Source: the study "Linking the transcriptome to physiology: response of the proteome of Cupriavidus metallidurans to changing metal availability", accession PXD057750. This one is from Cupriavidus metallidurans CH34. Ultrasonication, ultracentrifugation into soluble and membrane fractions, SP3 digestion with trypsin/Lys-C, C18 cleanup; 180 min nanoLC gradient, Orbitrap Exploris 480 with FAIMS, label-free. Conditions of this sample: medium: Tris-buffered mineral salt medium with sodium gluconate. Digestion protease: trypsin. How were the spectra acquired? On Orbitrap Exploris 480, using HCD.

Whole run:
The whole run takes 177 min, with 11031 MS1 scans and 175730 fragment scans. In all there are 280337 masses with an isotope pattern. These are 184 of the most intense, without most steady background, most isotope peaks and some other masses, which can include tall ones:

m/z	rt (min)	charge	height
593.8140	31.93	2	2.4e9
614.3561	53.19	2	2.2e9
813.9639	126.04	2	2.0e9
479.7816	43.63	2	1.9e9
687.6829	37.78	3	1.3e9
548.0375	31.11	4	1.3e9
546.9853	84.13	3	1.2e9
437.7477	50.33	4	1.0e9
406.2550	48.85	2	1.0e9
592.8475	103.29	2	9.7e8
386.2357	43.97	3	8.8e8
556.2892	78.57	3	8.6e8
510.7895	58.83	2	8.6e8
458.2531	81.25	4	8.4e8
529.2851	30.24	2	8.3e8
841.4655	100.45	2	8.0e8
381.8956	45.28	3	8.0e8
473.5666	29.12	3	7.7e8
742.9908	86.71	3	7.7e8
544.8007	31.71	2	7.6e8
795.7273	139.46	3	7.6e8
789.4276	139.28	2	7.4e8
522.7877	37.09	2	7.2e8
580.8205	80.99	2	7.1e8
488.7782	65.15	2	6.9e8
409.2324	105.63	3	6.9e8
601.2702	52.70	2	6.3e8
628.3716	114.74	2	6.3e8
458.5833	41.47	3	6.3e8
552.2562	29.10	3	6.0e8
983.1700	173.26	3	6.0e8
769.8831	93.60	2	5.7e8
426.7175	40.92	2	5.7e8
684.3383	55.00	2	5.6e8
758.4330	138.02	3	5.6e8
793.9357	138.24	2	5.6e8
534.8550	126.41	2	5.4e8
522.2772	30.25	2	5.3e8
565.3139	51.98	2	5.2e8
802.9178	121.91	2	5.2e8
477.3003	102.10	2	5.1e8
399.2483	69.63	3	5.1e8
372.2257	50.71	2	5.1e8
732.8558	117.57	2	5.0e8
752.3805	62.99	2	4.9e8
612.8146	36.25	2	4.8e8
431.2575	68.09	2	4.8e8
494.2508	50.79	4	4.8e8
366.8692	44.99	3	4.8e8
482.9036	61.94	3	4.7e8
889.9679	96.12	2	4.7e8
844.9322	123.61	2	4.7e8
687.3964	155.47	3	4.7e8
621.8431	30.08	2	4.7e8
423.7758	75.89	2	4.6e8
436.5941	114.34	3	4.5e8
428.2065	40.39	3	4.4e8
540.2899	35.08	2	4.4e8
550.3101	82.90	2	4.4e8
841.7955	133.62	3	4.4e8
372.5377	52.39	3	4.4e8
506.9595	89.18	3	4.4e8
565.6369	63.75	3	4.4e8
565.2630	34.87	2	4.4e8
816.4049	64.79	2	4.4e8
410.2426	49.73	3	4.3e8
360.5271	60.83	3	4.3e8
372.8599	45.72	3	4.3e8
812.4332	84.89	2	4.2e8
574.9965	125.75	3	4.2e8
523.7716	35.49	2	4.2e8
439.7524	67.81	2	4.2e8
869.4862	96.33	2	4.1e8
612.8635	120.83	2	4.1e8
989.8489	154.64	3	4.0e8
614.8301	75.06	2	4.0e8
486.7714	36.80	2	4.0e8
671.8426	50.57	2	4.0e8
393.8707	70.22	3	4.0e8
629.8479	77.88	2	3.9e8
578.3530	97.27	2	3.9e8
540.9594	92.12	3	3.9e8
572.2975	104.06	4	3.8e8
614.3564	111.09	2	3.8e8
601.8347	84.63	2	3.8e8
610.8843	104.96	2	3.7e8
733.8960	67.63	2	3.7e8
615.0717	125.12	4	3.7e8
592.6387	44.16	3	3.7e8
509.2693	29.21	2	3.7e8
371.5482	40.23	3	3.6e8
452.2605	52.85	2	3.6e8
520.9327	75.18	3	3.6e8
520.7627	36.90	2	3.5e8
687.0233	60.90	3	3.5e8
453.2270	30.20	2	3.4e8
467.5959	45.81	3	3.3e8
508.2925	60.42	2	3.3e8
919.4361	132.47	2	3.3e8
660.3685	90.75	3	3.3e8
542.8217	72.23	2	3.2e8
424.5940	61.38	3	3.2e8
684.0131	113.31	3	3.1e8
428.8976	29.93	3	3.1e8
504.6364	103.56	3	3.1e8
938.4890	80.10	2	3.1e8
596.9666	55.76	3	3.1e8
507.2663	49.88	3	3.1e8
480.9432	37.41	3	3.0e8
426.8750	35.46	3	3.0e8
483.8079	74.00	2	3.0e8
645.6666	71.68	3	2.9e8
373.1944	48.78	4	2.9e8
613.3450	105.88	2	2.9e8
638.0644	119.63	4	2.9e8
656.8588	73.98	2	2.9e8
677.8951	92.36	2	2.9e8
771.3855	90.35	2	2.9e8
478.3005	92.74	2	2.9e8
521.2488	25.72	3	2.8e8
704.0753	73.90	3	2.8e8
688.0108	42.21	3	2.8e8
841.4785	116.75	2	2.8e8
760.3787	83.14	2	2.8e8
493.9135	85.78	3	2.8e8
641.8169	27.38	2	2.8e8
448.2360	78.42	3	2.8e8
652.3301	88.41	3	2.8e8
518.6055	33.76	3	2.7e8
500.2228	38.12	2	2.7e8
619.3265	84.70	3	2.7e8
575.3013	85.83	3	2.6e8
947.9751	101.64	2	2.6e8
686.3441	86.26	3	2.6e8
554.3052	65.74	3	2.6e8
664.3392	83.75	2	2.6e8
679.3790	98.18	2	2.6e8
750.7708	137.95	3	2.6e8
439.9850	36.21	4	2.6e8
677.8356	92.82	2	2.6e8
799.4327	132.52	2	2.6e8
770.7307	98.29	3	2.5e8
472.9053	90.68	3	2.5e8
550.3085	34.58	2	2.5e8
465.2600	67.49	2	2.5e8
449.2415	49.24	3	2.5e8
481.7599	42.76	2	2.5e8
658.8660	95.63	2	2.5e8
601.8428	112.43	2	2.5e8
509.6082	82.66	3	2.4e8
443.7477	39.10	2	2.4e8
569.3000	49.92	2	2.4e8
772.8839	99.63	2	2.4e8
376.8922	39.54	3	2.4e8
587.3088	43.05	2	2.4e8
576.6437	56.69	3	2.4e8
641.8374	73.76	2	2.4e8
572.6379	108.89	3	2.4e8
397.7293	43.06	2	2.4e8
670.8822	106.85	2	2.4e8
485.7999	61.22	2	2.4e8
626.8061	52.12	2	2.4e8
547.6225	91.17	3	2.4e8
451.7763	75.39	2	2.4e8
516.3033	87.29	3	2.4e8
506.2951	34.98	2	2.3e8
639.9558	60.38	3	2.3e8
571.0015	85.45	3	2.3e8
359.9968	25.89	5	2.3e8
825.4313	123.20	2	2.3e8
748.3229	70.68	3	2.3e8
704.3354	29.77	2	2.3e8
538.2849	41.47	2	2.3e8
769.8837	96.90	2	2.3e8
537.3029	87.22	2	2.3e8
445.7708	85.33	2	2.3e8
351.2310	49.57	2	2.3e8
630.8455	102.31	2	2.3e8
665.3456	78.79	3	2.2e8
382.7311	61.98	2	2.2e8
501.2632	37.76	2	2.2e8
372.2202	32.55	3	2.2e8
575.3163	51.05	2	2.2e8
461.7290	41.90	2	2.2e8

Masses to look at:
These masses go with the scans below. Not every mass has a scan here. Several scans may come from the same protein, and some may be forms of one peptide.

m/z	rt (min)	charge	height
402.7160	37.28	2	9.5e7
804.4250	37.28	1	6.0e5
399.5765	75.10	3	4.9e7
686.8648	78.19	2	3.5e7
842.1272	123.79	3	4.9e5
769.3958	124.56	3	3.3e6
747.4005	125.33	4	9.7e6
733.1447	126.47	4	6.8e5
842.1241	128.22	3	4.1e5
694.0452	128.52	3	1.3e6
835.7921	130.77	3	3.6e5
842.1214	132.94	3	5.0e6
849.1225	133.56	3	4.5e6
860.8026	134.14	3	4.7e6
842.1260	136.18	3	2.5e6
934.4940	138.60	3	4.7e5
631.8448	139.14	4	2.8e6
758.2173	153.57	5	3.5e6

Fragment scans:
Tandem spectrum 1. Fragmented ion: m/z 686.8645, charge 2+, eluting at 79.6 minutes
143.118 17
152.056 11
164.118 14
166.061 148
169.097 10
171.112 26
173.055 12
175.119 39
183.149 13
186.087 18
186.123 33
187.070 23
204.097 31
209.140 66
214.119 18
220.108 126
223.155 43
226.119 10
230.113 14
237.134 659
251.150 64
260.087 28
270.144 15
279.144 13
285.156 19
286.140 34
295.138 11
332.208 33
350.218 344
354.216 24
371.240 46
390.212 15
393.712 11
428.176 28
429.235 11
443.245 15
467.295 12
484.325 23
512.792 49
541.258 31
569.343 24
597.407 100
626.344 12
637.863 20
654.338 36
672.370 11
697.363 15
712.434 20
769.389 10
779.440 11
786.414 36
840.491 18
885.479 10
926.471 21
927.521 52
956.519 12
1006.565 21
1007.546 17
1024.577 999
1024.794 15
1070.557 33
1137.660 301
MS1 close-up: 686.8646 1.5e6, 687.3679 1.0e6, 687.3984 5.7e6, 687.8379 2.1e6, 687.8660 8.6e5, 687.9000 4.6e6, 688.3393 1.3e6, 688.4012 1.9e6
Best hit: DFKPIANVANVAN, 80%
Protein: Extra-cytoplasmic Solute Receptor protein (bug, Q1LR19), if the peptide is right
Matched peaks: {"186.09": "y2-H2O", "187.07": "y2-NH3", "204.10": "y2", "285.16": "y3-H2O", "286.14": "y3-NH3", "393.71": "b7 2+", "443.25": "b8 2+", "672.37": "b6", "769.39": "b7-NH3", "786.41": "b7", "885.48": "b8", "956.52": "b9", "1070.56": "b10"}

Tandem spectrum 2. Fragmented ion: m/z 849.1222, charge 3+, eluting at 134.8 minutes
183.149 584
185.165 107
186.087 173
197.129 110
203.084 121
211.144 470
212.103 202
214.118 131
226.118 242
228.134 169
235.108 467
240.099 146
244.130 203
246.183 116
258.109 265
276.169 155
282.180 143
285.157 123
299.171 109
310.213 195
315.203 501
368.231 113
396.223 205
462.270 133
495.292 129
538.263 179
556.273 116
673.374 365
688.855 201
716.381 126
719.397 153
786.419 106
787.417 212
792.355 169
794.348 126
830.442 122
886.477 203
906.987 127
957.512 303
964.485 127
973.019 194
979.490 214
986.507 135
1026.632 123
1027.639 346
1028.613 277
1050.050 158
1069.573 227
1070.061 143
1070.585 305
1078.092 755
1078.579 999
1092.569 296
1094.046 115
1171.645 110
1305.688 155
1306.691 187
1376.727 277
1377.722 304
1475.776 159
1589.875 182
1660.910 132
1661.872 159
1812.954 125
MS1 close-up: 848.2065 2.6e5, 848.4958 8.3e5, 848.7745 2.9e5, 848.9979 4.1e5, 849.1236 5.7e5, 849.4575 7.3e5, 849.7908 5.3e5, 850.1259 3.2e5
Best hit: unidentified

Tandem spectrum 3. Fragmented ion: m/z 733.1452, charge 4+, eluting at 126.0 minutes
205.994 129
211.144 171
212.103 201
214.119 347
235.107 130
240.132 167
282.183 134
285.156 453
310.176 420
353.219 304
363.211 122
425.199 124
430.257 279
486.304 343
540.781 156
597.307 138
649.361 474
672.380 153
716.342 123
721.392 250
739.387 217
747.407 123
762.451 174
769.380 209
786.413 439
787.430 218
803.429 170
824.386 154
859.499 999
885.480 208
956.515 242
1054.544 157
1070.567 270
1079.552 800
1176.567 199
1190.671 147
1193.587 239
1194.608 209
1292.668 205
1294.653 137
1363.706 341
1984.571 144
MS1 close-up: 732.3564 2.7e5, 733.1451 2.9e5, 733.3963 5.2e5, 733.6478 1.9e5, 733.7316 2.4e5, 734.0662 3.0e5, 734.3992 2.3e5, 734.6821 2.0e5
Best hit: DFKPIANVANVANVIAVNPNFPAKDYK, 90%
Protein: Extra-cytoplasmic Solute Receptor protein (bug, Q1LR19)
Matched peaks: {"211.14": "int PI", "212.10": "int NP", "214.12": "int NV", "235.11": "a2", "282.18": "int PIA", "285.16": "int ANV", "310.18": "y2", "425.20": "y3", "486.30": "int FKPI", "597.31": "y10 2+", "672.38": "b6", "721.39": "y6", "769.38": "b7-NH3", "786.41": "b7", "885.48": "b8", "956.52": "b9", "1070.57": "b10", "1079.55": "y9", "1176.57": "y10-NH3", "1193.59": "y10", "1292.67": "y11", "1363.71": "y12"}

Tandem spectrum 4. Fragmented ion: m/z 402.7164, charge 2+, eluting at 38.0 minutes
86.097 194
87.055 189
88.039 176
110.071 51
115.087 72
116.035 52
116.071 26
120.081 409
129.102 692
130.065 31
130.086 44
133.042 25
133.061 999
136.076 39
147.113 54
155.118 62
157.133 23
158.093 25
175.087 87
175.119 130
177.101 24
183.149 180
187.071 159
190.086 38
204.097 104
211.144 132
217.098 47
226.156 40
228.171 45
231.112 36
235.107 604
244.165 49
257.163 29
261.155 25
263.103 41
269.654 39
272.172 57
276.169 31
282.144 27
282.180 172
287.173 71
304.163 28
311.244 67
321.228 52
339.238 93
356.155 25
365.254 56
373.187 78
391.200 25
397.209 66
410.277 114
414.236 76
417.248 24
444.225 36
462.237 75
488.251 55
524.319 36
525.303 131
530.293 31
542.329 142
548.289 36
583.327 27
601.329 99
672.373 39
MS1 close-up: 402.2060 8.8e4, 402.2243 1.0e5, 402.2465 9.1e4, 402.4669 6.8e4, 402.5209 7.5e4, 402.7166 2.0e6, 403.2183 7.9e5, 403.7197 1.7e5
Best hit: DFKPIAN, 95%
Protein: Extra-cytoplasmic Solute Receptor protein (bug, Q1LR19)
Matched peaks: {"86.10": "imm. L/I", "87.06": "imm. N", "88.04": "a1", "116.04": "y1-NH3", "120.08": "imm. F", "133.06": "y1", "183.15": "int PI-CO", "187.07": "y2-NH3", "204.10": "y2", "211.14": "int PI", "226.16": "int KP", "235.11": "a2", "263.10": "b2", "276.17": "int FK", "282.18": "int PIA", "339.24": "int KPI", "373.19": "b3-H2O", "391.20": "b3", "397.21": "y4-NH3", "410.28": "int KPIA", "414.24": "y4", "488.25": "b4", "525.30": "y5-NH3", "542.33": "y5", "583.33": "b5-H2O", "601.33": "b5", "672.37": "b6"}

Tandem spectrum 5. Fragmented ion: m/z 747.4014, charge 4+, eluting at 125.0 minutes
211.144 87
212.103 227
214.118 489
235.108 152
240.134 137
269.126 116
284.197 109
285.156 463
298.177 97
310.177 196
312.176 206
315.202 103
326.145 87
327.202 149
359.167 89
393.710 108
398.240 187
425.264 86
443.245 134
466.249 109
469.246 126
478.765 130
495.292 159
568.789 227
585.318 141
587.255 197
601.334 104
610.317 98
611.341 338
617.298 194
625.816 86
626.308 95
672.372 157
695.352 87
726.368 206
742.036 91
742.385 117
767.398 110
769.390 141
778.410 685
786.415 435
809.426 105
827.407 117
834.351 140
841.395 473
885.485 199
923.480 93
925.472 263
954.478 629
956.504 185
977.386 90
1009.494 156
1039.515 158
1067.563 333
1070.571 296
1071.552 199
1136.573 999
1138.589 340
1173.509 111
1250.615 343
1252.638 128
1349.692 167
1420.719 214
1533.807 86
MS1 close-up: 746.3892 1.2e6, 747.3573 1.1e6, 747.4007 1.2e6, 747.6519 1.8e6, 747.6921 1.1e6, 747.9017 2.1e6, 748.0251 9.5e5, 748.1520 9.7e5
Against scan 3, the neutral mass is about 57.02 Da heavier. The peaks in common include that scan's b6, b7, b8, b9, b10 and y2. Moved by the same mass, divided by the ion's charge: scan 3's y6 to 778.41, y9 to 1136.57, y10 to 1250.62, y10 2+ to 625.82, y11 to 1349.69.
Best hit: DFKPIANVANVANVIAVNPNFPAK[+57.0215]DYK, 70%
Protein: Extra-cytoplasmic Solute Receptor protein (bug, Q1LR19), if the peptide is right
Matched peaks: {"211.14": "int PI", "212.10": "int NP", "214.12": "int NV", "235.11": "a2", "284.20": "int VIA", "285.16": "int ANV", "310.18": "y2", "326.15": "int NPN", "327.20": "int NVI", "393.71": "b7 2+", "398.24": "int IANV", "443.25": "b8 2+", "478.77": "b9 2+", "495.29": "int PIANV", "568.79": "y9 2+", "585.32": "b11 2+", "601.33": "b5", "610.32": "y4", "617.30": "y10-NH3 2+", "625.82": "y10 2+", "672.37": "b6", "767.40": "y13 2+", "769.39": "b7-NH3", "778.41": "y6", "786.42": "b7", "885.49": "b8", "925.47": "y7", "956.50": "b9", "1039.52": "y8", "1070.57": "b10", "1136.57": "y9", "1250.62": "y10", "1349.69": "y11", "1420.72": "y12", "1533.81": "y13"}

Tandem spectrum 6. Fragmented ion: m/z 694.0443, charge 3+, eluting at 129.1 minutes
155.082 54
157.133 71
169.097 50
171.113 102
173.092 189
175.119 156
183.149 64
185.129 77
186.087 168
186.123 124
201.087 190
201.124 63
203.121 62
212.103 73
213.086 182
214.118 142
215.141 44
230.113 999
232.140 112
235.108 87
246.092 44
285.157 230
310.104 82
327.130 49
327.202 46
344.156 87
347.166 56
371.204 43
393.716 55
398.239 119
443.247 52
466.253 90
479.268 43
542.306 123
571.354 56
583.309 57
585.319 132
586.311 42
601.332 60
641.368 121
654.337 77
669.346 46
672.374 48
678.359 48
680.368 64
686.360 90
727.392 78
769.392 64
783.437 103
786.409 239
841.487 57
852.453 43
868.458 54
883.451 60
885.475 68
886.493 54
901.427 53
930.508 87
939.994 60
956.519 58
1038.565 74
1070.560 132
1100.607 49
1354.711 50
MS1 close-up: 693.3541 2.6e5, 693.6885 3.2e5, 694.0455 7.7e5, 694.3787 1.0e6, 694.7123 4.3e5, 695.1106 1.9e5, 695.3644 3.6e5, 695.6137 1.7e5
Relative to scan 3, the neutral mass is about 849.44 Da lighter. The peaks in common include scan 3's b6, b7, b8, b9 and b10. Moved by the same mass: that scan's y9 to 230.11 (y2 here), y10 to 344.16 (y3 here).
Best hit: DFKPIANVANVANVIAVNPN, 99%
Protein: Extra-cytoplasmic Solute Receptor protein (bug, Q1LR19)
Matched peaks: {"157.13": "int IA-CO", "171.11": "int VA", "185.13": "int IA", "186.09": "int AN", "186.12": "int NV-CO", "212.10": "y2-H2O", "213.09": "y2-NH3", "214.12": "int NV", "230.11": "y2", "235.11": "a2", "285.16": "int ANV", "327.13": "y3-NH3", "327.20": "int NVI", "344.16": "y3", "398.24": "int IANV", "443.25": "b8 2+", "585.32": "b11 2+", "601.33": "b5", "669.35": "b13-NH3 2+", "672.37": "b6", "727.39": "b14 2+", "769.39": "b7-NH3", "786.41": "b7", "868.46": "b8-NH3", "885.48": "b8", "956.52": "b9", "1070.56": "b10", "1354.71": "b13"}

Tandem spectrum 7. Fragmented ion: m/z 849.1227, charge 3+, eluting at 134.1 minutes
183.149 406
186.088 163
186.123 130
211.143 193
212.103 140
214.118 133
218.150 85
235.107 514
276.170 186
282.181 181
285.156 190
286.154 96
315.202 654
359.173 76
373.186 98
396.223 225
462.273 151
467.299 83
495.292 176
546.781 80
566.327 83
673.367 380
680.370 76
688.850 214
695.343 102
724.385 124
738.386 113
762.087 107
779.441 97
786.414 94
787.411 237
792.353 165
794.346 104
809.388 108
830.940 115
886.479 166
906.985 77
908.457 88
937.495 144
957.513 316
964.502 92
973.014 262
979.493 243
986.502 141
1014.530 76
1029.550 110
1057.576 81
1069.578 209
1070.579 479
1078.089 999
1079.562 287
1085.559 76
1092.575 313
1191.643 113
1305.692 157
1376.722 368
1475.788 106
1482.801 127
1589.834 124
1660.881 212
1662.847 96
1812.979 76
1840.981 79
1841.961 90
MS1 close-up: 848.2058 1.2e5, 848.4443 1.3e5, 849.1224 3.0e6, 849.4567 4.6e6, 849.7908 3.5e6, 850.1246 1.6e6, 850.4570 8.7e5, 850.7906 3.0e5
Best hit: none found

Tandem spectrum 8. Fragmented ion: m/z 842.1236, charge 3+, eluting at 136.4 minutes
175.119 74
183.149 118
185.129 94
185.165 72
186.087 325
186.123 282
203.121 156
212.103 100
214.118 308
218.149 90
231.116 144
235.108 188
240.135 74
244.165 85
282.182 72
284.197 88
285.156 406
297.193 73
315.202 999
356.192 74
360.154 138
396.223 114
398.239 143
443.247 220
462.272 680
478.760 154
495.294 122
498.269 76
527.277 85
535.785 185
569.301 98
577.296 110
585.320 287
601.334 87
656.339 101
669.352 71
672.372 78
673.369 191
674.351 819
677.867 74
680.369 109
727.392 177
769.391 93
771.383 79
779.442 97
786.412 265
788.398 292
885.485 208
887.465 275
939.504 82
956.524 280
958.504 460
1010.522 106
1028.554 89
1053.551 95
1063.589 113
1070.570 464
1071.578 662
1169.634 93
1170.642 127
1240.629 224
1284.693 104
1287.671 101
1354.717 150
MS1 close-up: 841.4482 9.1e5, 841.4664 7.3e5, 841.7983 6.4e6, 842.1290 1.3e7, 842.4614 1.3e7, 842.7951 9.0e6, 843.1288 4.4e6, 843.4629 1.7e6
Relative to scan 3, the neutral mass is about 405.20 Da lighter. The peaks in common include that scan's b6, b7, b8, b9 and b10. Moved by the same mass: that scan's y9 to 674.35 (y6 here), y10 to 788.40 (y7 here), y11 to 887.47 (y8 here), y12 to 958.50 (y9 here).
Best hit: DFKPIANVANVANVIAVNPN[+0.9840]FPAK, 95%
Protein: Extra-cytoplasmic Solute Receptor protein (bug, Q1LR19)
Matched peaks: {"185.13": "int IA", "186.09": "int AN", "186.12": "int NV-CO", "212.10": "int NP", "214.12": "int NV", "218.15": "y2", "235.11": "a2", "282.18": "int PIA", "284.20": "int VIA", "285.16": "int ANV", "297.19": "y3-H2O", "315.20": "y3", "356.19": "int ANVA", "360.15": "int PN[+0.9840]F", "396.22": "int PIAN", "398.24": "int IANV", "443.25": "b8 2+", "462.27": "y4", "478.76": "b9 2+", "495.29": "int PIANV", "527.28": "b10-NH3 2+", "535.79": "b10 2+", "577.30": "y5", "585.32": "b11 2+", "601.33": "b5", "669.35": "b13-NH3 2+", "672.37": "b6", "674.35": "y6", "677.87": "b13 2+", "727.39": "b14 2+", "769.39": "b7-NH3", "771.38": "y7-NH3", "786.41": "b7", "788.40": "y7", "885.49": "b8", "887.47": "y8", "939.50": "b9-NH3", "956.52": "b9", "958.50": "y9", "1053.55": "b10-NH3", "1070.57": "b10", "1071.58": "y10", "1169.63": "b11", "1170.64": "y11", "1284.69": "y12", "1354.72": "b13"}

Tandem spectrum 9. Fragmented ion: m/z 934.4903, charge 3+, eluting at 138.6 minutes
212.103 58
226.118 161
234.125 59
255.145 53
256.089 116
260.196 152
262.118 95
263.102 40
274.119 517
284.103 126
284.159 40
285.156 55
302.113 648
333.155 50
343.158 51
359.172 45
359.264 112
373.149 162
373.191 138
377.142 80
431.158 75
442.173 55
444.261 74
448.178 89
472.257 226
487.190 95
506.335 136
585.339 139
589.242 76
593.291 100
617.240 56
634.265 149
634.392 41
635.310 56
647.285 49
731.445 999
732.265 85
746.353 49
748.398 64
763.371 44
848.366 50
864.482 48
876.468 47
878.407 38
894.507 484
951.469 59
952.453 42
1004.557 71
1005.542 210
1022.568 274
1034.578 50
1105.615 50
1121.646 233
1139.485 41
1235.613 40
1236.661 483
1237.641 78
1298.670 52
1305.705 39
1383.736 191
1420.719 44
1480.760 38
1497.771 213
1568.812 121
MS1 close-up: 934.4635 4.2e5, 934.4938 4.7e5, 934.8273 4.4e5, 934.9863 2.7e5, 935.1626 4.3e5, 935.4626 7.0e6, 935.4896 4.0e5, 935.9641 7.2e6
Best hit: DFKPIANVANVANVIAVNPNFPAKDY, 40%
Protein: Extra-cytoplasmic Solute Receptor protein (bug, Q1LR19), if the peptide is right
Matched peaks: {"263.10": "b2", "373.19": "b3-H2O", "593.29": "y5", "951.47": "y8", "1022.57": "b20-H2O 2+", "1235.61": "y11"}

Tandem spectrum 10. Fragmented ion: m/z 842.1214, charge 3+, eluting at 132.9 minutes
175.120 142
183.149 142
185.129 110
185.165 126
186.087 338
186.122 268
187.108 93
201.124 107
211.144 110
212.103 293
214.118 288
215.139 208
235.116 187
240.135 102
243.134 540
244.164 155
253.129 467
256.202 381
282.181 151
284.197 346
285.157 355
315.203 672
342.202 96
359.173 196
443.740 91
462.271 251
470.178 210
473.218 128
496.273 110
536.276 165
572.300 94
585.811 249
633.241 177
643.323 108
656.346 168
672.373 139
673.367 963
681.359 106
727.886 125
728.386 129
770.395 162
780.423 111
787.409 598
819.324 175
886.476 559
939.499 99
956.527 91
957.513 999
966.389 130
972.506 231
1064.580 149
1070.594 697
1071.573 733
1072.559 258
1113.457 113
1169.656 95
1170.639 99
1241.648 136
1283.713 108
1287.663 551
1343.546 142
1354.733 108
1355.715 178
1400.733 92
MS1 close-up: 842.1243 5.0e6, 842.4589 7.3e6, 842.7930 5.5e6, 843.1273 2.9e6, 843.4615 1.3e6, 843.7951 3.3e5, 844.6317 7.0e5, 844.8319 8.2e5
The same precursor as scan 8, but 3 min earlier. A modification may sit on another residue here, which would move the fragments between the two sites. Recurring here: that scan's b6, b9, y3 and y4.
Best hit: DFKPIANVAN[+0.9840]VANVIAVNPNFPAK, 85%; alternatively DFKPIAN[+0.9840]VANVANVIAVNPNFPAK, 10%
Same sequence; the site is what is uncertain.
Protein: Extra-cytoplasmic Solute Receptor protein (bug, Q1LR19)
Matched peaks for the leading candidate: {"183.15": "int PI-CO", "185.13": "int IA", "186.09": "int AN", "186.12": "int NV-CO", "201.12": "y2-NH3", "211.14": "int PI", "212.10": "int NP", "214.12": "int NV", "282.18": "int PIA", "284.20": "int VIA", "285.16": "int ANV", "315.20": "y3", "359.17": "int PNF", "443.74": "y8 2+", "462.27": "y4", "536.28": "b10 2+", "585.81": "b11 2+", "656.35": "y6-NH3", "672.37": "b6", "673.37": "y6", "727.89": "b14 2+", "728.39": "b14 2+ 13C", "770.40": "y7-NH3", "787.41": "y7", "886.48": "y8", "939.50": "b9-NH3", "956.53": "b9", "957.51": "y9", "1070.59": "y10", "1169.66": "y11", "1241.65": "b12", "1283.71": "y12", "1354.73": "y13", "1355.72": "b13"}

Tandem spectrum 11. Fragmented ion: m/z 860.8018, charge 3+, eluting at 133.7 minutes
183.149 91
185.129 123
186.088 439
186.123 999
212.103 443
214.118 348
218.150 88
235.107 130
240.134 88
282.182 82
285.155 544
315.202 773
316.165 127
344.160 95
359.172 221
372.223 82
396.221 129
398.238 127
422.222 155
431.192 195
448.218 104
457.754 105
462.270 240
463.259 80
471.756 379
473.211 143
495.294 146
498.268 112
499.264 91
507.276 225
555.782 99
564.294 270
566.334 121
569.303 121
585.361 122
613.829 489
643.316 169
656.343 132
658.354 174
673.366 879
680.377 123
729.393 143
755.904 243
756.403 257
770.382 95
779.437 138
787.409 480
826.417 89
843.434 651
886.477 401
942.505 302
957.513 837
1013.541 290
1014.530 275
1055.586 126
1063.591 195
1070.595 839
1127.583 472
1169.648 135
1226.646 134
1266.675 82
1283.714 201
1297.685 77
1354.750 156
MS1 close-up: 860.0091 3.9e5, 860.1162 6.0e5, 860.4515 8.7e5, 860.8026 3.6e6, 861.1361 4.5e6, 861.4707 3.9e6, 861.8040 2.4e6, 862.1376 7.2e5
Compared with scan 8, this peptide measures about 56.03 Da heavier. Recurring here: that scan's y2, y3 and y4.
Best hit: DFK[+57.0215]PIANVANVANVIAVNPNFPAK, 70%
Protein: Extra-cytoplasmic Solute Receptor protein (bug, Q1LR19), if the peptide is right
Matched peaks: {"185.13": "int IA", "186.09": "int AN", "186.12": "int NV-CO", "212.10": "int NP", "214.12": "int NV", "218.15": "y2", "235.11": "a2", "282.18": "int PIA", "285.16": "int ANV", "315.20": "y3", "316.17": "int FPA", "359.17": "int PNF", "396.22": "int PIAN", "398.24": "int IANV", "422.22": "b7 2+", "431.19": "b3-NH3", "448.22": "b3", "462.27": "y4", "471.76": "b8 2+", "473.21": "int NPNF", "495.29": "int PIANV", "498.27": "b9-H2O 2+", "507.28": "b9 2+", "555.78": "b10-NH3 2+", "564.29": "b10 2+", "613.83": "b11 2+", "656.34": "y6-NH3", "658.35": "b5", "673.37": "y6", "729.39": "b6", "755.90": "b14 2+", "756.40": "b14 2+ 13C", "770.38": "y7-NH3", "787.41": "y7", "826.42": "b7-NH3", "843.43": "b7", "886.48": "y8", "942.51": "b8", "957.51": "y9", "1013.54": "b9", "1070.60": "y10", "1127.58": "b10", "1226.65": "b11", "1266.68": "y12-NH3", "1283.71": "y12", "1297.69": "b12", "1354.75": "y13"}

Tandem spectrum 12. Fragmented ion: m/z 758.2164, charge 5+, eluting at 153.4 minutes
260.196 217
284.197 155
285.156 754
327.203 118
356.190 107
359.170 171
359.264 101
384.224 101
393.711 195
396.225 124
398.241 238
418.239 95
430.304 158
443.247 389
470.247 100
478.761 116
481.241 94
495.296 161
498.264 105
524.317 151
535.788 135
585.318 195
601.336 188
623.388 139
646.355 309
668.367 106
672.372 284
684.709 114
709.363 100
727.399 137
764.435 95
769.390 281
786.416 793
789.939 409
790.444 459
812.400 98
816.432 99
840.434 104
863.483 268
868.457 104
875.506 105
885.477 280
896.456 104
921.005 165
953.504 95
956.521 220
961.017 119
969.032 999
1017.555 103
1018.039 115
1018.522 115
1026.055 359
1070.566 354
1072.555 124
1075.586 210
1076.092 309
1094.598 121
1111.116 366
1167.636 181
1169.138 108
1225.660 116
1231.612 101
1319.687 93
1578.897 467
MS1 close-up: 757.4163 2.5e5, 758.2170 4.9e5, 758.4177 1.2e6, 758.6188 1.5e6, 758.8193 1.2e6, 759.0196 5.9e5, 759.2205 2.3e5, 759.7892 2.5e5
Best hit: DFKPIANVANVANVIAVNPNFPAK[+57.0215]DYKEFLAVLK, 35%; alternatively DFKPIANVANVANVIAVNPNFPAKDYK[+57.0215]EFLAVLK, 35%
Same sequence; the site is what is uncertain.
Protein: Extra-cytoplasmic Solute Receptor protein (bug, Q1LR19), if the peptide is right
Matched peaks for the leading candidate: {"260.20": "y2", "284.20": "int VIA", "285.16": "int ANV", "327.20": "int NVI", "359.17": "int PNF", "359.26": "y3", "384.22": "int VANV", "393.71": "b7 2+", "396.23": "int PIAN", "398.24": "int IANV", "430.30": "y4", "443.25": "b8 2+", "470.25": "b4-H2O", "478.76": "b9 2+", "495.30": "int PIANV", "535.79": "b10 2+", "585.32": "b11 2+", "601.34": "b5", "646.36": "y16 3+", "672.37": "b6", "727.40": "b14 2+", "769.39": "b7-NH3", "786.42": "b7", "789.94": "y13 2+", "790.44": "y13 2+ 13C", "863.48": "y14 2+", "868.46": "b8-NH3", "885.48": "b8", "956.52": "b9", "969.03": "y16 2+", "1017.56": "y17-NH3 2+", "1026.06": "y17 2+", "1070.57": "b10", "1075.59": "y18 2+", "1076.09": "y18 2+ 13C", "1111.12": "y19 2+", "1167.64": "y20 2+", "1578.90": "y13"}

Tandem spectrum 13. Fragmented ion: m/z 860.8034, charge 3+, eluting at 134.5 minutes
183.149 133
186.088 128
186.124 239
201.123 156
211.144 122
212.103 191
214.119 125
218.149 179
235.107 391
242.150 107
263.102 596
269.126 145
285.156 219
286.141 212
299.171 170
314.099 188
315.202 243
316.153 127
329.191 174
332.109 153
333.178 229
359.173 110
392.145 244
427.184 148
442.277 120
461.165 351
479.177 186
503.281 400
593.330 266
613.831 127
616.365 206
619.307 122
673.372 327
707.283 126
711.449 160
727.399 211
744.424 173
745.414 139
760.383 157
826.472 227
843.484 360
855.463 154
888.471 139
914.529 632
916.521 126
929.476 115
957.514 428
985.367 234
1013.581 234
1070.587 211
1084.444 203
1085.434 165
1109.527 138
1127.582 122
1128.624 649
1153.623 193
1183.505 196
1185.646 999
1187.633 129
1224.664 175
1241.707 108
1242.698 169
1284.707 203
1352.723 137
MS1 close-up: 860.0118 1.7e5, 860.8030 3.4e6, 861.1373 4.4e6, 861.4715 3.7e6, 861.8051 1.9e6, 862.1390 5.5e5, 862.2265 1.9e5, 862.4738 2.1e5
Best hit: DFK[+57.0215]PIANVANVANVIAVNPNFPAK, 35%
Protein: Extra-cytoplasmic Solute Receptor protein (bug, Q1LR19), if the peptide is right
Matched peaks: {"201.12": "y2-NH3", "218.15": "y2", "235.11": "a2", "263.10": "b2", "285.16": "int ANV", "299.17": "int IAN", "315.20": "y3", "359.17": "int PNF", "613.83": "b11 2+", "957.51": "y9", "1070.59": "y10", "1127.58": "b10", "1224.66": "y23-NH3 2+"}

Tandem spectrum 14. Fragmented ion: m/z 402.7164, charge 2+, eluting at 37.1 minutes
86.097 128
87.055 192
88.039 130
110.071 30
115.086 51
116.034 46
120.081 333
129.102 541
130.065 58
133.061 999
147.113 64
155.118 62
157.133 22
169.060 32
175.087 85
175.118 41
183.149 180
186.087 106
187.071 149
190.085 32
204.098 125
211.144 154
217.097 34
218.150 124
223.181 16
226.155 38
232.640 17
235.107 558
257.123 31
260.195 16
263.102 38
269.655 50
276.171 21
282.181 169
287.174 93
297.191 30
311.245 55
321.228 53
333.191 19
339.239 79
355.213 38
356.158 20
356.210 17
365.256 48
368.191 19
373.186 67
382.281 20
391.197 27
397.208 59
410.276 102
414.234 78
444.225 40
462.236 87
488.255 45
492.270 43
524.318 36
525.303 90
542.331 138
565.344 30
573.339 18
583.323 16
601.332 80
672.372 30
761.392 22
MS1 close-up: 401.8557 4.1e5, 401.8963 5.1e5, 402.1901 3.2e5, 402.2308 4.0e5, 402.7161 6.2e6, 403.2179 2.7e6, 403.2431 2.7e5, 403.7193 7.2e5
The same precursor as scan 4. Recurring here: that scan's b3, b4, b5, b6, y1, y2, y4 and y5.
Best hit: DFKPIAN, 95%
Protein: Extra-cytoplasmic Solute Receptor protein (bug, Q1LR19)
Matched peaks: {"86.10": "imm. L/I", "87.06": "imm. N", "88.04": "a1", "116.03": "y1-NH3", "120.08": "imm. F", "133.06": "y1", "183.15": "int PI-CO", "186.09": "y2-H2O", "187.07": "y2-NH3", "204.10": "y2", "211.14": "int PI", "226.16": "int KP", "235.11": "a2", "263.10": "b2", "276.17": "int FK", "282.18": "int PIA", "339.24": "int KPI", "373.19": "b3-H2O", "391.20": "b3", "397.21": "y4-NH3", "410.28": "int KPIA", "414.23": "y4", "488.26": "b4", "525.30": "y5-NH3", "542.33": "y5", "573.34": "a5", "583.32": "b5-H2O", "601.33": "b5", "672.37": "b6"}

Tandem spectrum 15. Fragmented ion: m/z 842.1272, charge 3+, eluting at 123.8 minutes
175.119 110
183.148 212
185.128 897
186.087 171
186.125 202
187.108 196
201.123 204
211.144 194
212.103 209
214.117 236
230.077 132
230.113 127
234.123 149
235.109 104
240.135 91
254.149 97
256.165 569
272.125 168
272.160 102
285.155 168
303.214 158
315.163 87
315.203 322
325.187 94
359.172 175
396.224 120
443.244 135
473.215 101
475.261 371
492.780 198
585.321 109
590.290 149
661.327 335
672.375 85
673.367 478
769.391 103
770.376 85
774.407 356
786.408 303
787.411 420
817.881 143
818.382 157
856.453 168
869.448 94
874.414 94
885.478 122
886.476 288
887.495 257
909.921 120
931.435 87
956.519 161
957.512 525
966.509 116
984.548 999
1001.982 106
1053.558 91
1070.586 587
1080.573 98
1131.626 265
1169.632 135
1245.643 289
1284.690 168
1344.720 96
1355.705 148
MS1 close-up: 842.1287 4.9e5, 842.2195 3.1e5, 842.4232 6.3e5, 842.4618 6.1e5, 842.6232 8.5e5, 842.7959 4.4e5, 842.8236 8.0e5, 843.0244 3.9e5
The same precursor as scan 8, but 13 min earlier. A modification may sit on another residue here, which would move the fragments between the two sites. Recurring here: that scan's b7, b8, b8 2+, b9, b11, b11 2+, y3 and y12.
Best hit: DFKPIANVANVAN[+0.9840]VIAVNPNFPAK, 95%
Protein: Extra-cytoplasmic Solute Receptor protein (bug, Q1LR19)
Matched peaks: {"201.12": "y2-NH3", "235.11": "a2", "285.16": "int ANV", "315.20": "y3", "359.17": "int PNF", "396.22": "int PIAN", "443.24": "b8 2+", "473.22": "int NPNF", "585.32": "b11 2+", "672.38": "b6", "673.37": "y6", "769.39": "b7-NH3", "770.38": "y7-NH3", "786.41": "b7", "787.41": "y7", "869.45": "y8-NH3", "885.48": "b8", "886.48": "y8", "956.52": "b9", "957.51": "y9", "966.51": "b19-NH3 2+", "1053.56": "y10-NH3", "1070.59": "y10", "1131.63": "y22 2+", "1169.63": "b11", "1284.69": "y12", "1355.71": "b13"}

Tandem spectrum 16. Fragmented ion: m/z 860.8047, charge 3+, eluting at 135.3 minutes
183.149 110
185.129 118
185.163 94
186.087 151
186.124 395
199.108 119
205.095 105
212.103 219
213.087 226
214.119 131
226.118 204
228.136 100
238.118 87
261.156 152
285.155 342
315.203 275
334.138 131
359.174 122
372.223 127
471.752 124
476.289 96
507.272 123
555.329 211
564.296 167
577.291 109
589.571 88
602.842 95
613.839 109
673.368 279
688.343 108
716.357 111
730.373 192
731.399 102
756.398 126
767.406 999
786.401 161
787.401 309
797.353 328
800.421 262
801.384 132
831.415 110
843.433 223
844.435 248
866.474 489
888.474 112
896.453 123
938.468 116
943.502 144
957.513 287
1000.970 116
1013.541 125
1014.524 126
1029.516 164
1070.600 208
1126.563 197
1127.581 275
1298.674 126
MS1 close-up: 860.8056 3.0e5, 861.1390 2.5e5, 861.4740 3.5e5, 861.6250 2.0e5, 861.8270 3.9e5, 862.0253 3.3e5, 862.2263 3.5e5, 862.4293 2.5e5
Best hit: DFK[+57.0215]PIANVANVANVIAVNPNFPAK, 35%
Protein: Extra-cytoplasmic Solute Receptor protein (bug, Q1LR19), if the peptide is right
Matched peaks: {"285.16": "int ANV", "315.20": "y3", "471.75": "b8 2+", "507.27": "b9 2+", "564.30": "b10 2+", "673.37": "y6", "787.40": "y7", "843.43": "b7", "957.51": "y9", "1013.54": "b9", "1070.60": "y10", "1127.58": "b10"}

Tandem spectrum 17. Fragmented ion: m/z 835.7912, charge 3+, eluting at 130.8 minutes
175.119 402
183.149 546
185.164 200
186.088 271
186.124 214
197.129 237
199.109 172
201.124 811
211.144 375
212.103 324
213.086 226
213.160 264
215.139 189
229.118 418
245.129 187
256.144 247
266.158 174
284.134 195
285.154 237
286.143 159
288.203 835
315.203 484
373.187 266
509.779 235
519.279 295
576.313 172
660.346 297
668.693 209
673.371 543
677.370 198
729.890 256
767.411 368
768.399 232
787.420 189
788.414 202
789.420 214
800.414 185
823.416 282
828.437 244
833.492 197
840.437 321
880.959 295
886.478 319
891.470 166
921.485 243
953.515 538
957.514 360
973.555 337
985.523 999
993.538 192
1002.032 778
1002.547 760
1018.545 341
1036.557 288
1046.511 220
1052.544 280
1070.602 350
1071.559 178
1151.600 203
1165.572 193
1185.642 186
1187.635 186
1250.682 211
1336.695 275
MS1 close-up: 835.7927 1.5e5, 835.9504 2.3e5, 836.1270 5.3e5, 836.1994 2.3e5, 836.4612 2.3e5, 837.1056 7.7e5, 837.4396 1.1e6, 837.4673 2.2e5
Compared with scan 10, the neutral mass is about 18.99 Da lighter. Recurring here: scan 10's y3, y6, y7, y8, y9 and y10. Shifted by that mass: that scan's b13 to 1336.70.
Best hit: D[-18.0106]FKPIANVANVANVIAVNPNFPAK, 80%
Protein: Extra-cytoplasmic Solute Receptor protein (bug, Q1LR19), if the peptide is right
Matched peaks: {"201.12": "y2-NH3", "285.15": "int ANV", "315.20": "y3", "373.19": "b3", "576.31": "y5", "660.35": "b13-NH3 2+", "673.37": "y6", "768.40": "b7", "787.42": "y7", "886.48": "y8", "921.49": "b9-NH3", "953.52": "y19-NH3 2+", "957.51": "y9", "1052.54": "b10", "1070.60": "y10", "1151.60": "b11", "1336.70": "b13"}

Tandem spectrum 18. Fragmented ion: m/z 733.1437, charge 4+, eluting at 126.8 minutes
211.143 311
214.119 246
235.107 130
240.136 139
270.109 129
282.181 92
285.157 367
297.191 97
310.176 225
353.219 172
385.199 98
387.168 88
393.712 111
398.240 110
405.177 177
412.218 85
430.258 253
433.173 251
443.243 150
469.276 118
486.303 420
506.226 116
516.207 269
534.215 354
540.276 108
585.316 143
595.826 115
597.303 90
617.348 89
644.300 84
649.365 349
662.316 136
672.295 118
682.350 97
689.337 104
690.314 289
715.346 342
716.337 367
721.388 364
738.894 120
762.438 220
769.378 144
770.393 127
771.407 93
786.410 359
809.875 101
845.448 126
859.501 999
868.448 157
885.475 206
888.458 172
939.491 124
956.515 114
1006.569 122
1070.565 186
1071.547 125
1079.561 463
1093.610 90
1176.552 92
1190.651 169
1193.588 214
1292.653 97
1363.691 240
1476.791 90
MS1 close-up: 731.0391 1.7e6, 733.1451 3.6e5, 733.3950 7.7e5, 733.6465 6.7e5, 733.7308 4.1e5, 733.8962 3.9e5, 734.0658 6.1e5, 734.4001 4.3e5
The same precursor as scan 3. Recurring here: scan 3's b10, y2, y6, y9, y10, y10 2+, y11 and y12.
Best hit: DFKPIANVANVANVIAVNPNFPAKDYK, 99%
Protein: Extra-cytoplasmic Solute Receptor protein (bug, Q1LR19)
Matched peaks: {"235.11": "a2", "282.18": "int PIA", "285.16": "int ANV", "297.19": "int PAK", "310.18": "y2", "385.20": "b7-NH3 2+", "393.71": "b7 2+", "398.24": "int IANV", "412.22": "int PAKD", "443.24": "b8 2+", "486.30": "int FKPI", "540.28": "y9 2+", "585.32": "b11 2+", "597.30": "y10 2+", "682.35": "y12 2+", "721.39": "y6", "738.89": "y13 2+", "769.38": "b7-NH3", "786.41": "b7", "845.45": "y15 2+", "868.45": "y7", "885.48": "b8", "939.49": "b9-NH3", "956.52": "b9", "1070.57": "b10", "1079.56": "y9", "1176.55": "y10-NH3", "1193.59": "y10", "1292.65": "y11", "1363.69": "y12", "1476.79": "y13"}

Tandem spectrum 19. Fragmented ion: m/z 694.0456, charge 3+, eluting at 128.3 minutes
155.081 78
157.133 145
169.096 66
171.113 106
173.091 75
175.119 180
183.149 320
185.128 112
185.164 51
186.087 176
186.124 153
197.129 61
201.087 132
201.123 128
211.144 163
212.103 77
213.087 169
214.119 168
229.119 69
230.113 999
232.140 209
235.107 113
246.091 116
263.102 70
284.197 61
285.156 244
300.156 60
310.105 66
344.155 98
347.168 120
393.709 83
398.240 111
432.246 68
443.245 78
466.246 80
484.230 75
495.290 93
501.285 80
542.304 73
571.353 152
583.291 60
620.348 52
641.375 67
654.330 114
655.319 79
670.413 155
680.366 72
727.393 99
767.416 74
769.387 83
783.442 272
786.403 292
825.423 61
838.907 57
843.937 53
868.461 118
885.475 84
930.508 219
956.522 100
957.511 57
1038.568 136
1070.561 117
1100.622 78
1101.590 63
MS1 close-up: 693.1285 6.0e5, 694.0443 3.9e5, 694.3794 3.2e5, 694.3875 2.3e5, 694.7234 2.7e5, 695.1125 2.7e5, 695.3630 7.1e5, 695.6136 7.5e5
The same precursor as scan 6. Recurring here: that scan's b7, b8, b8 2+, b9, b10, b14 2+, y2 and y3.
Best hit: DFKPIANVANVANVIAVNPN, 90%
Protein: Extra-cytoplasmic Solute Receptor protein (bug, Q1LR19)
Matched peaks: {"212.10": "y2-H2O", "213.09": "y2-NH3", "230.11": "y2", "235.11": "a2", "263.10": "b2", "284.20": "int VIA", "285.16": "int ANV", "344.16": "y3", "393.71": "b7 2+", "398.24": "int IANV", "443.25": "b8 2+", "495.29": "int PIANV", "727.39": "b14 2+", "769.39": "b7-NH3", "786.40": "b7", "868.46": "b8-NH3", "885.48": "b8", "956.52": "b9", "1070.56": "b10"}

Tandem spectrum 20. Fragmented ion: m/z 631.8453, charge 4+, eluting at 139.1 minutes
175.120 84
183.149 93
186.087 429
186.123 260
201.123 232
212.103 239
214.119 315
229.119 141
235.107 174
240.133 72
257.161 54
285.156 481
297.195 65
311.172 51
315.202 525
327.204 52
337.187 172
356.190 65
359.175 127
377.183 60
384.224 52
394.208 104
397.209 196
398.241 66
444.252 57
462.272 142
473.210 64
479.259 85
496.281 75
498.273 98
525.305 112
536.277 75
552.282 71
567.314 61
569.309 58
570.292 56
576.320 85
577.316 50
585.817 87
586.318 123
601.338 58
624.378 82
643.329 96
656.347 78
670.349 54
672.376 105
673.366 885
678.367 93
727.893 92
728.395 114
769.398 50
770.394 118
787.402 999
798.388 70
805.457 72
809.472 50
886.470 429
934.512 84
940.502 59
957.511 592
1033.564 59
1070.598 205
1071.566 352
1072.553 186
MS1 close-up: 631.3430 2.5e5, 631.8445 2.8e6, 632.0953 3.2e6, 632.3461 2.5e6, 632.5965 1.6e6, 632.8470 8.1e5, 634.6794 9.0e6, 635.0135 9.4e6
Same neutral mass as scan 8, in a different charge state, but 3 min later. A modification may sit on another residue here, which would move the fragments between the two sites. The peaks in common include that scan's b5, b6, y3 and y4.
Best hit: DFKPIANVAN[+0.9840]VANVIAVNPNFPAK, 60%; alternatively DFKPIAN[+0.9840]VANVANVIAVNPNFPAK, 35%
Same sequence; the site is what is uncertain.
Protein: Extra-cytoplasmic Solute Receptor protein (bug, Q1LR19)
Matched peaks for the leading candidate: {"186.09": "int AN", "186.12": "int NV-CO", "201.12": "y2-NH3", "212.10": "int NP", "214.12": "int NV", "235.11": "a2", "285.16": "int ANV", "311.17": "int VNP", "315.20": "y3", "327.20": "int NVI", "337.19": "y6 2+", "356.19": "int ANVA", "384.22": "int VANV", "394.21": "y7 2+", "398.24": "int IANV", "462.27": "y4", "479.26": "y9 2+", "536.28": "b10 2+", "576.32": "y5", "585.82": "b11 2+", "586.32": "b11 2+ 13C", "601.34": "b5", "656.35": "y6-NH3", "672.38": "b6", "673.37": "y6", "727.89": "b14 2+", "728.40": "b14 2+ 13C", "769.40": "b7-NH3", "770.39": "y7-NH3", "787.40": "y7", "886.47": "y8", "940.50": "y9-NH3", "957.51": "y9", "1070.60": "y10", "1071.57": "b10"}

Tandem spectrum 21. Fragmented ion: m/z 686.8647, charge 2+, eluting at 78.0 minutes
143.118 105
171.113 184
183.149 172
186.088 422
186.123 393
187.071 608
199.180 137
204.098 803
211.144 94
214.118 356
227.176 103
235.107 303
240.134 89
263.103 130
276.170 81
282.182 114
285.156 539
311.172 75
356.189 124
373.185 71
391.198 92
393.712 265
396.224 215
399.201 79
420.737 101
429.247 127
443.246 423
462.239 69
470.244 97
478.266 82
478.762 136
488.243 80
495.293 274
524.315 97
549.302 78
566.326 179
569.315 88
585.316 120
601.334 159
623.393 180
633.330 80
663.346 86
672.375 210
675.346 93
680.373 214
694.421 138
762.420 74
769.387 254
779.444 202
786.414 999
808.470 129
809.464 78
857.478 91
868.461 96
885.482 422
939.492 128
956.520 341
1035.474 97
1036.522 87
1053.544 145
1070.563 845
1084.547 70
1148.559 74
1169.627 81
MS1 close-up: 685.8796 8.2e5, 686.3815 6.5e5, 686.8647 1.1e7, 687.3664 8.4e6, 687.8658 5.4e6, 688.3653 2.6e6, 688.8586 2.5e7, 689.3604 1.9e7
Relative to scan 4, this peptide measures about 568.30 Da heavier. Recurring here: scan 4's b2, b3, b4, b5, b6 and y2.
Best hit: DFKPIANVANVAN, 99%
Protein: Extra-cytoplasmic Solute Receptor protein (bug, Q1LR19)
Matched peaks: {"143.12": "int VA-CO", "171.11": "int VA", "183.15": "int PI-CO", "186.09": "y2-H2O", "186.12": "int NV-CO", "187.07": "y2-NH3", "204.10": "y2", "211.14": "int PI", "214.12": "int NV", "235.11": "a2", "263.10": "b2", "276.17": "int FK", "282.18": "int PIA", "285.16": "y3-H2O", "373.19": "b3-H2O", "391.20": "b3", "393.71": "b7 2+", "396.22": "int PIAN", "399.20": "y4-H2O", "443.25": "b8 2+", "470.24": "b4-H2O", "478.76": "b9 2+", "488.24": "b4", "495.29": "int PIANV", "566.33": "int PIANVA", "585.32": "b11 2+", "601.33": "b5", "672.38": "b6", "769.39": "b7-NH3", "786.41": "b7", "868.46": "b8-NH3", "885.48": "b8", "939.49": "b9-NH3", "956.52": "b9", "1053.54": "b10-NH3", "1070.56": "b10", "1169.63": "b11"}

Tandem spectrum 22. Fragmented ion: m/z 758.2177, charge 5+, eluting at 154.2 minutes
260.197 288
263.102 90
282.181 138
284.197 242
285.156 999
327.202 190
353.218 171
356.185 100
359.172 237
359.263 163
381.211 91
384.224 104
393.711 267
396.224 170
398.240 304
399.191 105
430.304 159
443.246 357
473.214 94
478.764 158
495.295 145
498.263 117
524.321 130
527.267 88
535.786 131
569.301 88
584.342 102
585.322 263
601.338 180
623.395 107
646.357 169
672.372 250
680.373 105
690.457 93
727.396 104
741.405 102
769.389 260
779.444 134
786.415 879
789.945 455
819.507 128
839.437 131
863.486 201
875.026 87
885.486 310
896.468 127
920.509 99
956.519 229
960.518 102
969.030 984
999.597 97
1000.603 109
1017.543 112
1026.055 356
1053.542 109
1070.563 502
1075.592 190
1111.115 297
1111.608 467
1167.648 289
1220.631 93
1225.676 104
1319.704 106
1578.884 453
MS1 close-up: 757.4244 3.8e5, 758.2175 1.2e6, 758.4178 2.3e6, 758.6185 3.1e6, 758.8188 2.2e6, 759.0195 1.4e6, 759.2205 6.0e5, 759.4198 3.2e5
Best hit: DFKPIANVANVANVIAVNPNFPAK[+57.0215]DYKEFLAVLK, 50%; alternatively DFKPIANVANVANVIAVNPNFPAKDYK[+57.0215]EFLAVLK, 20%
Same sequence; the site is what is uncertain.
Protein: Extra-cytoplasmic Solute Receptor protein (bug, Q1LR19), if the peptide is right
Matched peaks for the leading candidate: {"260.20": "y2", "263.10": "b2", "282.18": "int PIA", "284.20": "int VIA", "285.16": "int ANV", "327.20": "int NVI", "359.17": "int PNF", "359.26": "y3", "384.22": "int VANV", "393.71": "b7 2+", "396.22": "int PIAN", "398.24": "int IANV", "430.30": "y4", "443.25": "b8 2+", "473.21": "int NPNF", "478.76": "b9 2+", "495.30": "int PIANV", "527.27": "b10-NH3 2+", "535.79": "b10 2+", "585.32": "b11 2+", "601.34": "b5", "646.36": "y16 3+", "672.37": "b6", "690.46": "y6", "727.40": "b14 2+", "769.39": "b7-NH3", "786.42": "b7", "789.95": "y13 2+", "819.51": "y7", "863.49": "y14 2+", "885.49": "b8", "920.51": "y15 2+", "956.52": "b9", "960.52": "y16-NH3 2+", "969.03": "y16 2+", "1017.54": "y17-NH3 2+", "1026.06": "y17 2+", "1053.54": "b10-NH3", "1070.56": "b10", "1075.59": "y18 2+", "1111.12": "y19 2+", "1111.61": "y19 2+ 13C", "1167.65": "y20 2+", "1225.68": "y10", "1578.88": "y13"}

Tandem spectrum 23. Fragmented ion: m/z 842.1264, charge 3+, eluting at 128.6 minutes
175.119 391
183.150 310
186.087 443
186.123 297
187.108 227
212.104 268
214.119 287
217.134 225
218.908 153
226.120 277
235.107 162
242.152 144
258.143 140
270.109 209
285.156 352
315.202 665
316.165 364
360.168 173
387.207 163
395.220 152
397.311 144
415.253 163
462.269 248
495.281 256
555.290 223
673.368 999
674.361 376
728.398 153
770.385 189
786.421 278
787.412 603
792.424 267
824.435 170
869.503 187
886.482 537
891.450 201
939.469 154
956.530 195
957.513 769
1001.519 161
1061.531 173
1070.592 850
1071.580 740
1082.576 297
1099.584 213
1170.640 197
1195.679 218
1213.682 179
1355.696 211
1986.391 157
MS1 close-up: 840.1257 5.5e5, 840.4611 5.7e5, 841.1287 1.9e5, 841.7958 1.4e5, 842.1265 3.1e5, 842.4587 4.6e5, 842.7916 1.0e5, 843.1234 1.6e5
Best hit: DFKPIANVANVAN[+0.9840]VIAVNPNFPAK, 45%; alternatively DFKPIANVAN[+0.9840]VANVIAVNPNFPAK, 40%
Same sequence; the site is what is uncertain.
Protein: Extra-cytoplasmic Solute Receptor protein (bug, Q1LR19)
Matched peaks for the leading candidate: {"235.11": "a2", "285.16": "int ANV", "315.20": "y3", "316.17": "int FPA", "462.27": "y4", "673.37": "y6", "770.39": "y7-NH3", "786.42": "b7", "787.41": "y7", "886.48": "y8", "956.53": "b9", "957.51": "y9", "1070.59": "y10", "1355.70": "b13"}

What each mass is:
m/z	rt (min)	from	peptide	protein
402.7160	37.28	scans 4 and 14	DFKPIAN	bug
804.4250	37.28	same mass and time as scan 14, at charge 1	DFKPIAN	bug
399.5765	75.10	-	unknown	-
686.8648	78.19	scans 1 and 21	DFKPIANVANVAN	bug
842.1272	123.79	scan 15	DFKPIANVANVAN[+0.9840]VIAVNPNFPAK	bug
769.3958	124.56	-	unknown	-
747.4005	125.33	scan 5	DFKPIANVANVANVIAVNPNFPAK[+57.0215]DYK (uncertain)	bug, if the peptide is right
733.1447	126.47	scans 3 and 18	DFKPIANVANVANVIAVNPNFPAKDYK	bug
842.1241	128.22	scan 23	DFKPIANVANVAN[+0.9840]VIAVNPNFPAK (site uncertain)	bug
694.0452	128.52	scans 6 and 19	DFKPIANVANVANVIAVNPN	bug
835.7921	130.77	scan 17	D[-18.0106]FKPIANVANVANVIAVNPNFPAK (uncertain)	bug, if the peptide is right
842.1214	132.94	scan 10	DFKPIANVAN[+0.9840]VANVIAVNPNFPAK (site uncertain)	bug
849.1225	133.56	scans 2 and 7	unknown	-
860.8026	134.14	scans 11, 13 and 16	DFK[+57.0215]PIANVANVANVIAVNPNFPAK (uncertain)	bug, if the peptide is right
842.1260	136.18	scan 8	DFKPIANVANVANVIAVNPN[+0.9840]FPAK	bug
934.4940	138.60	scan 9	DFKPIANVANVANVIAVNPNFPAKDY (only a guess)	bug, if the peptide is right
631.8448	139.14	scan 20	DFKPIANVAN[+0.9840]VANVIAVNPNFPAK (site uncertain)	bug
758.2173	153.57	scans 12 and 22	DFKPIANVANVANVIAVNPNFPAK[+57.0215]DYKEFLAVLK (only a guess)	bug, if the peptide is right

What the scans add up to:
- Scans 3, 4, 6, 8, 10, 14, 15, 18, 19, 20, 21 and 23: 5 peptides of Extra-cytoplasmic Solute Receptor protein (bug, Q1LR19). These scans cover residues 116-142 of its 326 residues. Scans 1, 5, 9, 11, 12, 13, 16, 17 and 22 may belong here too.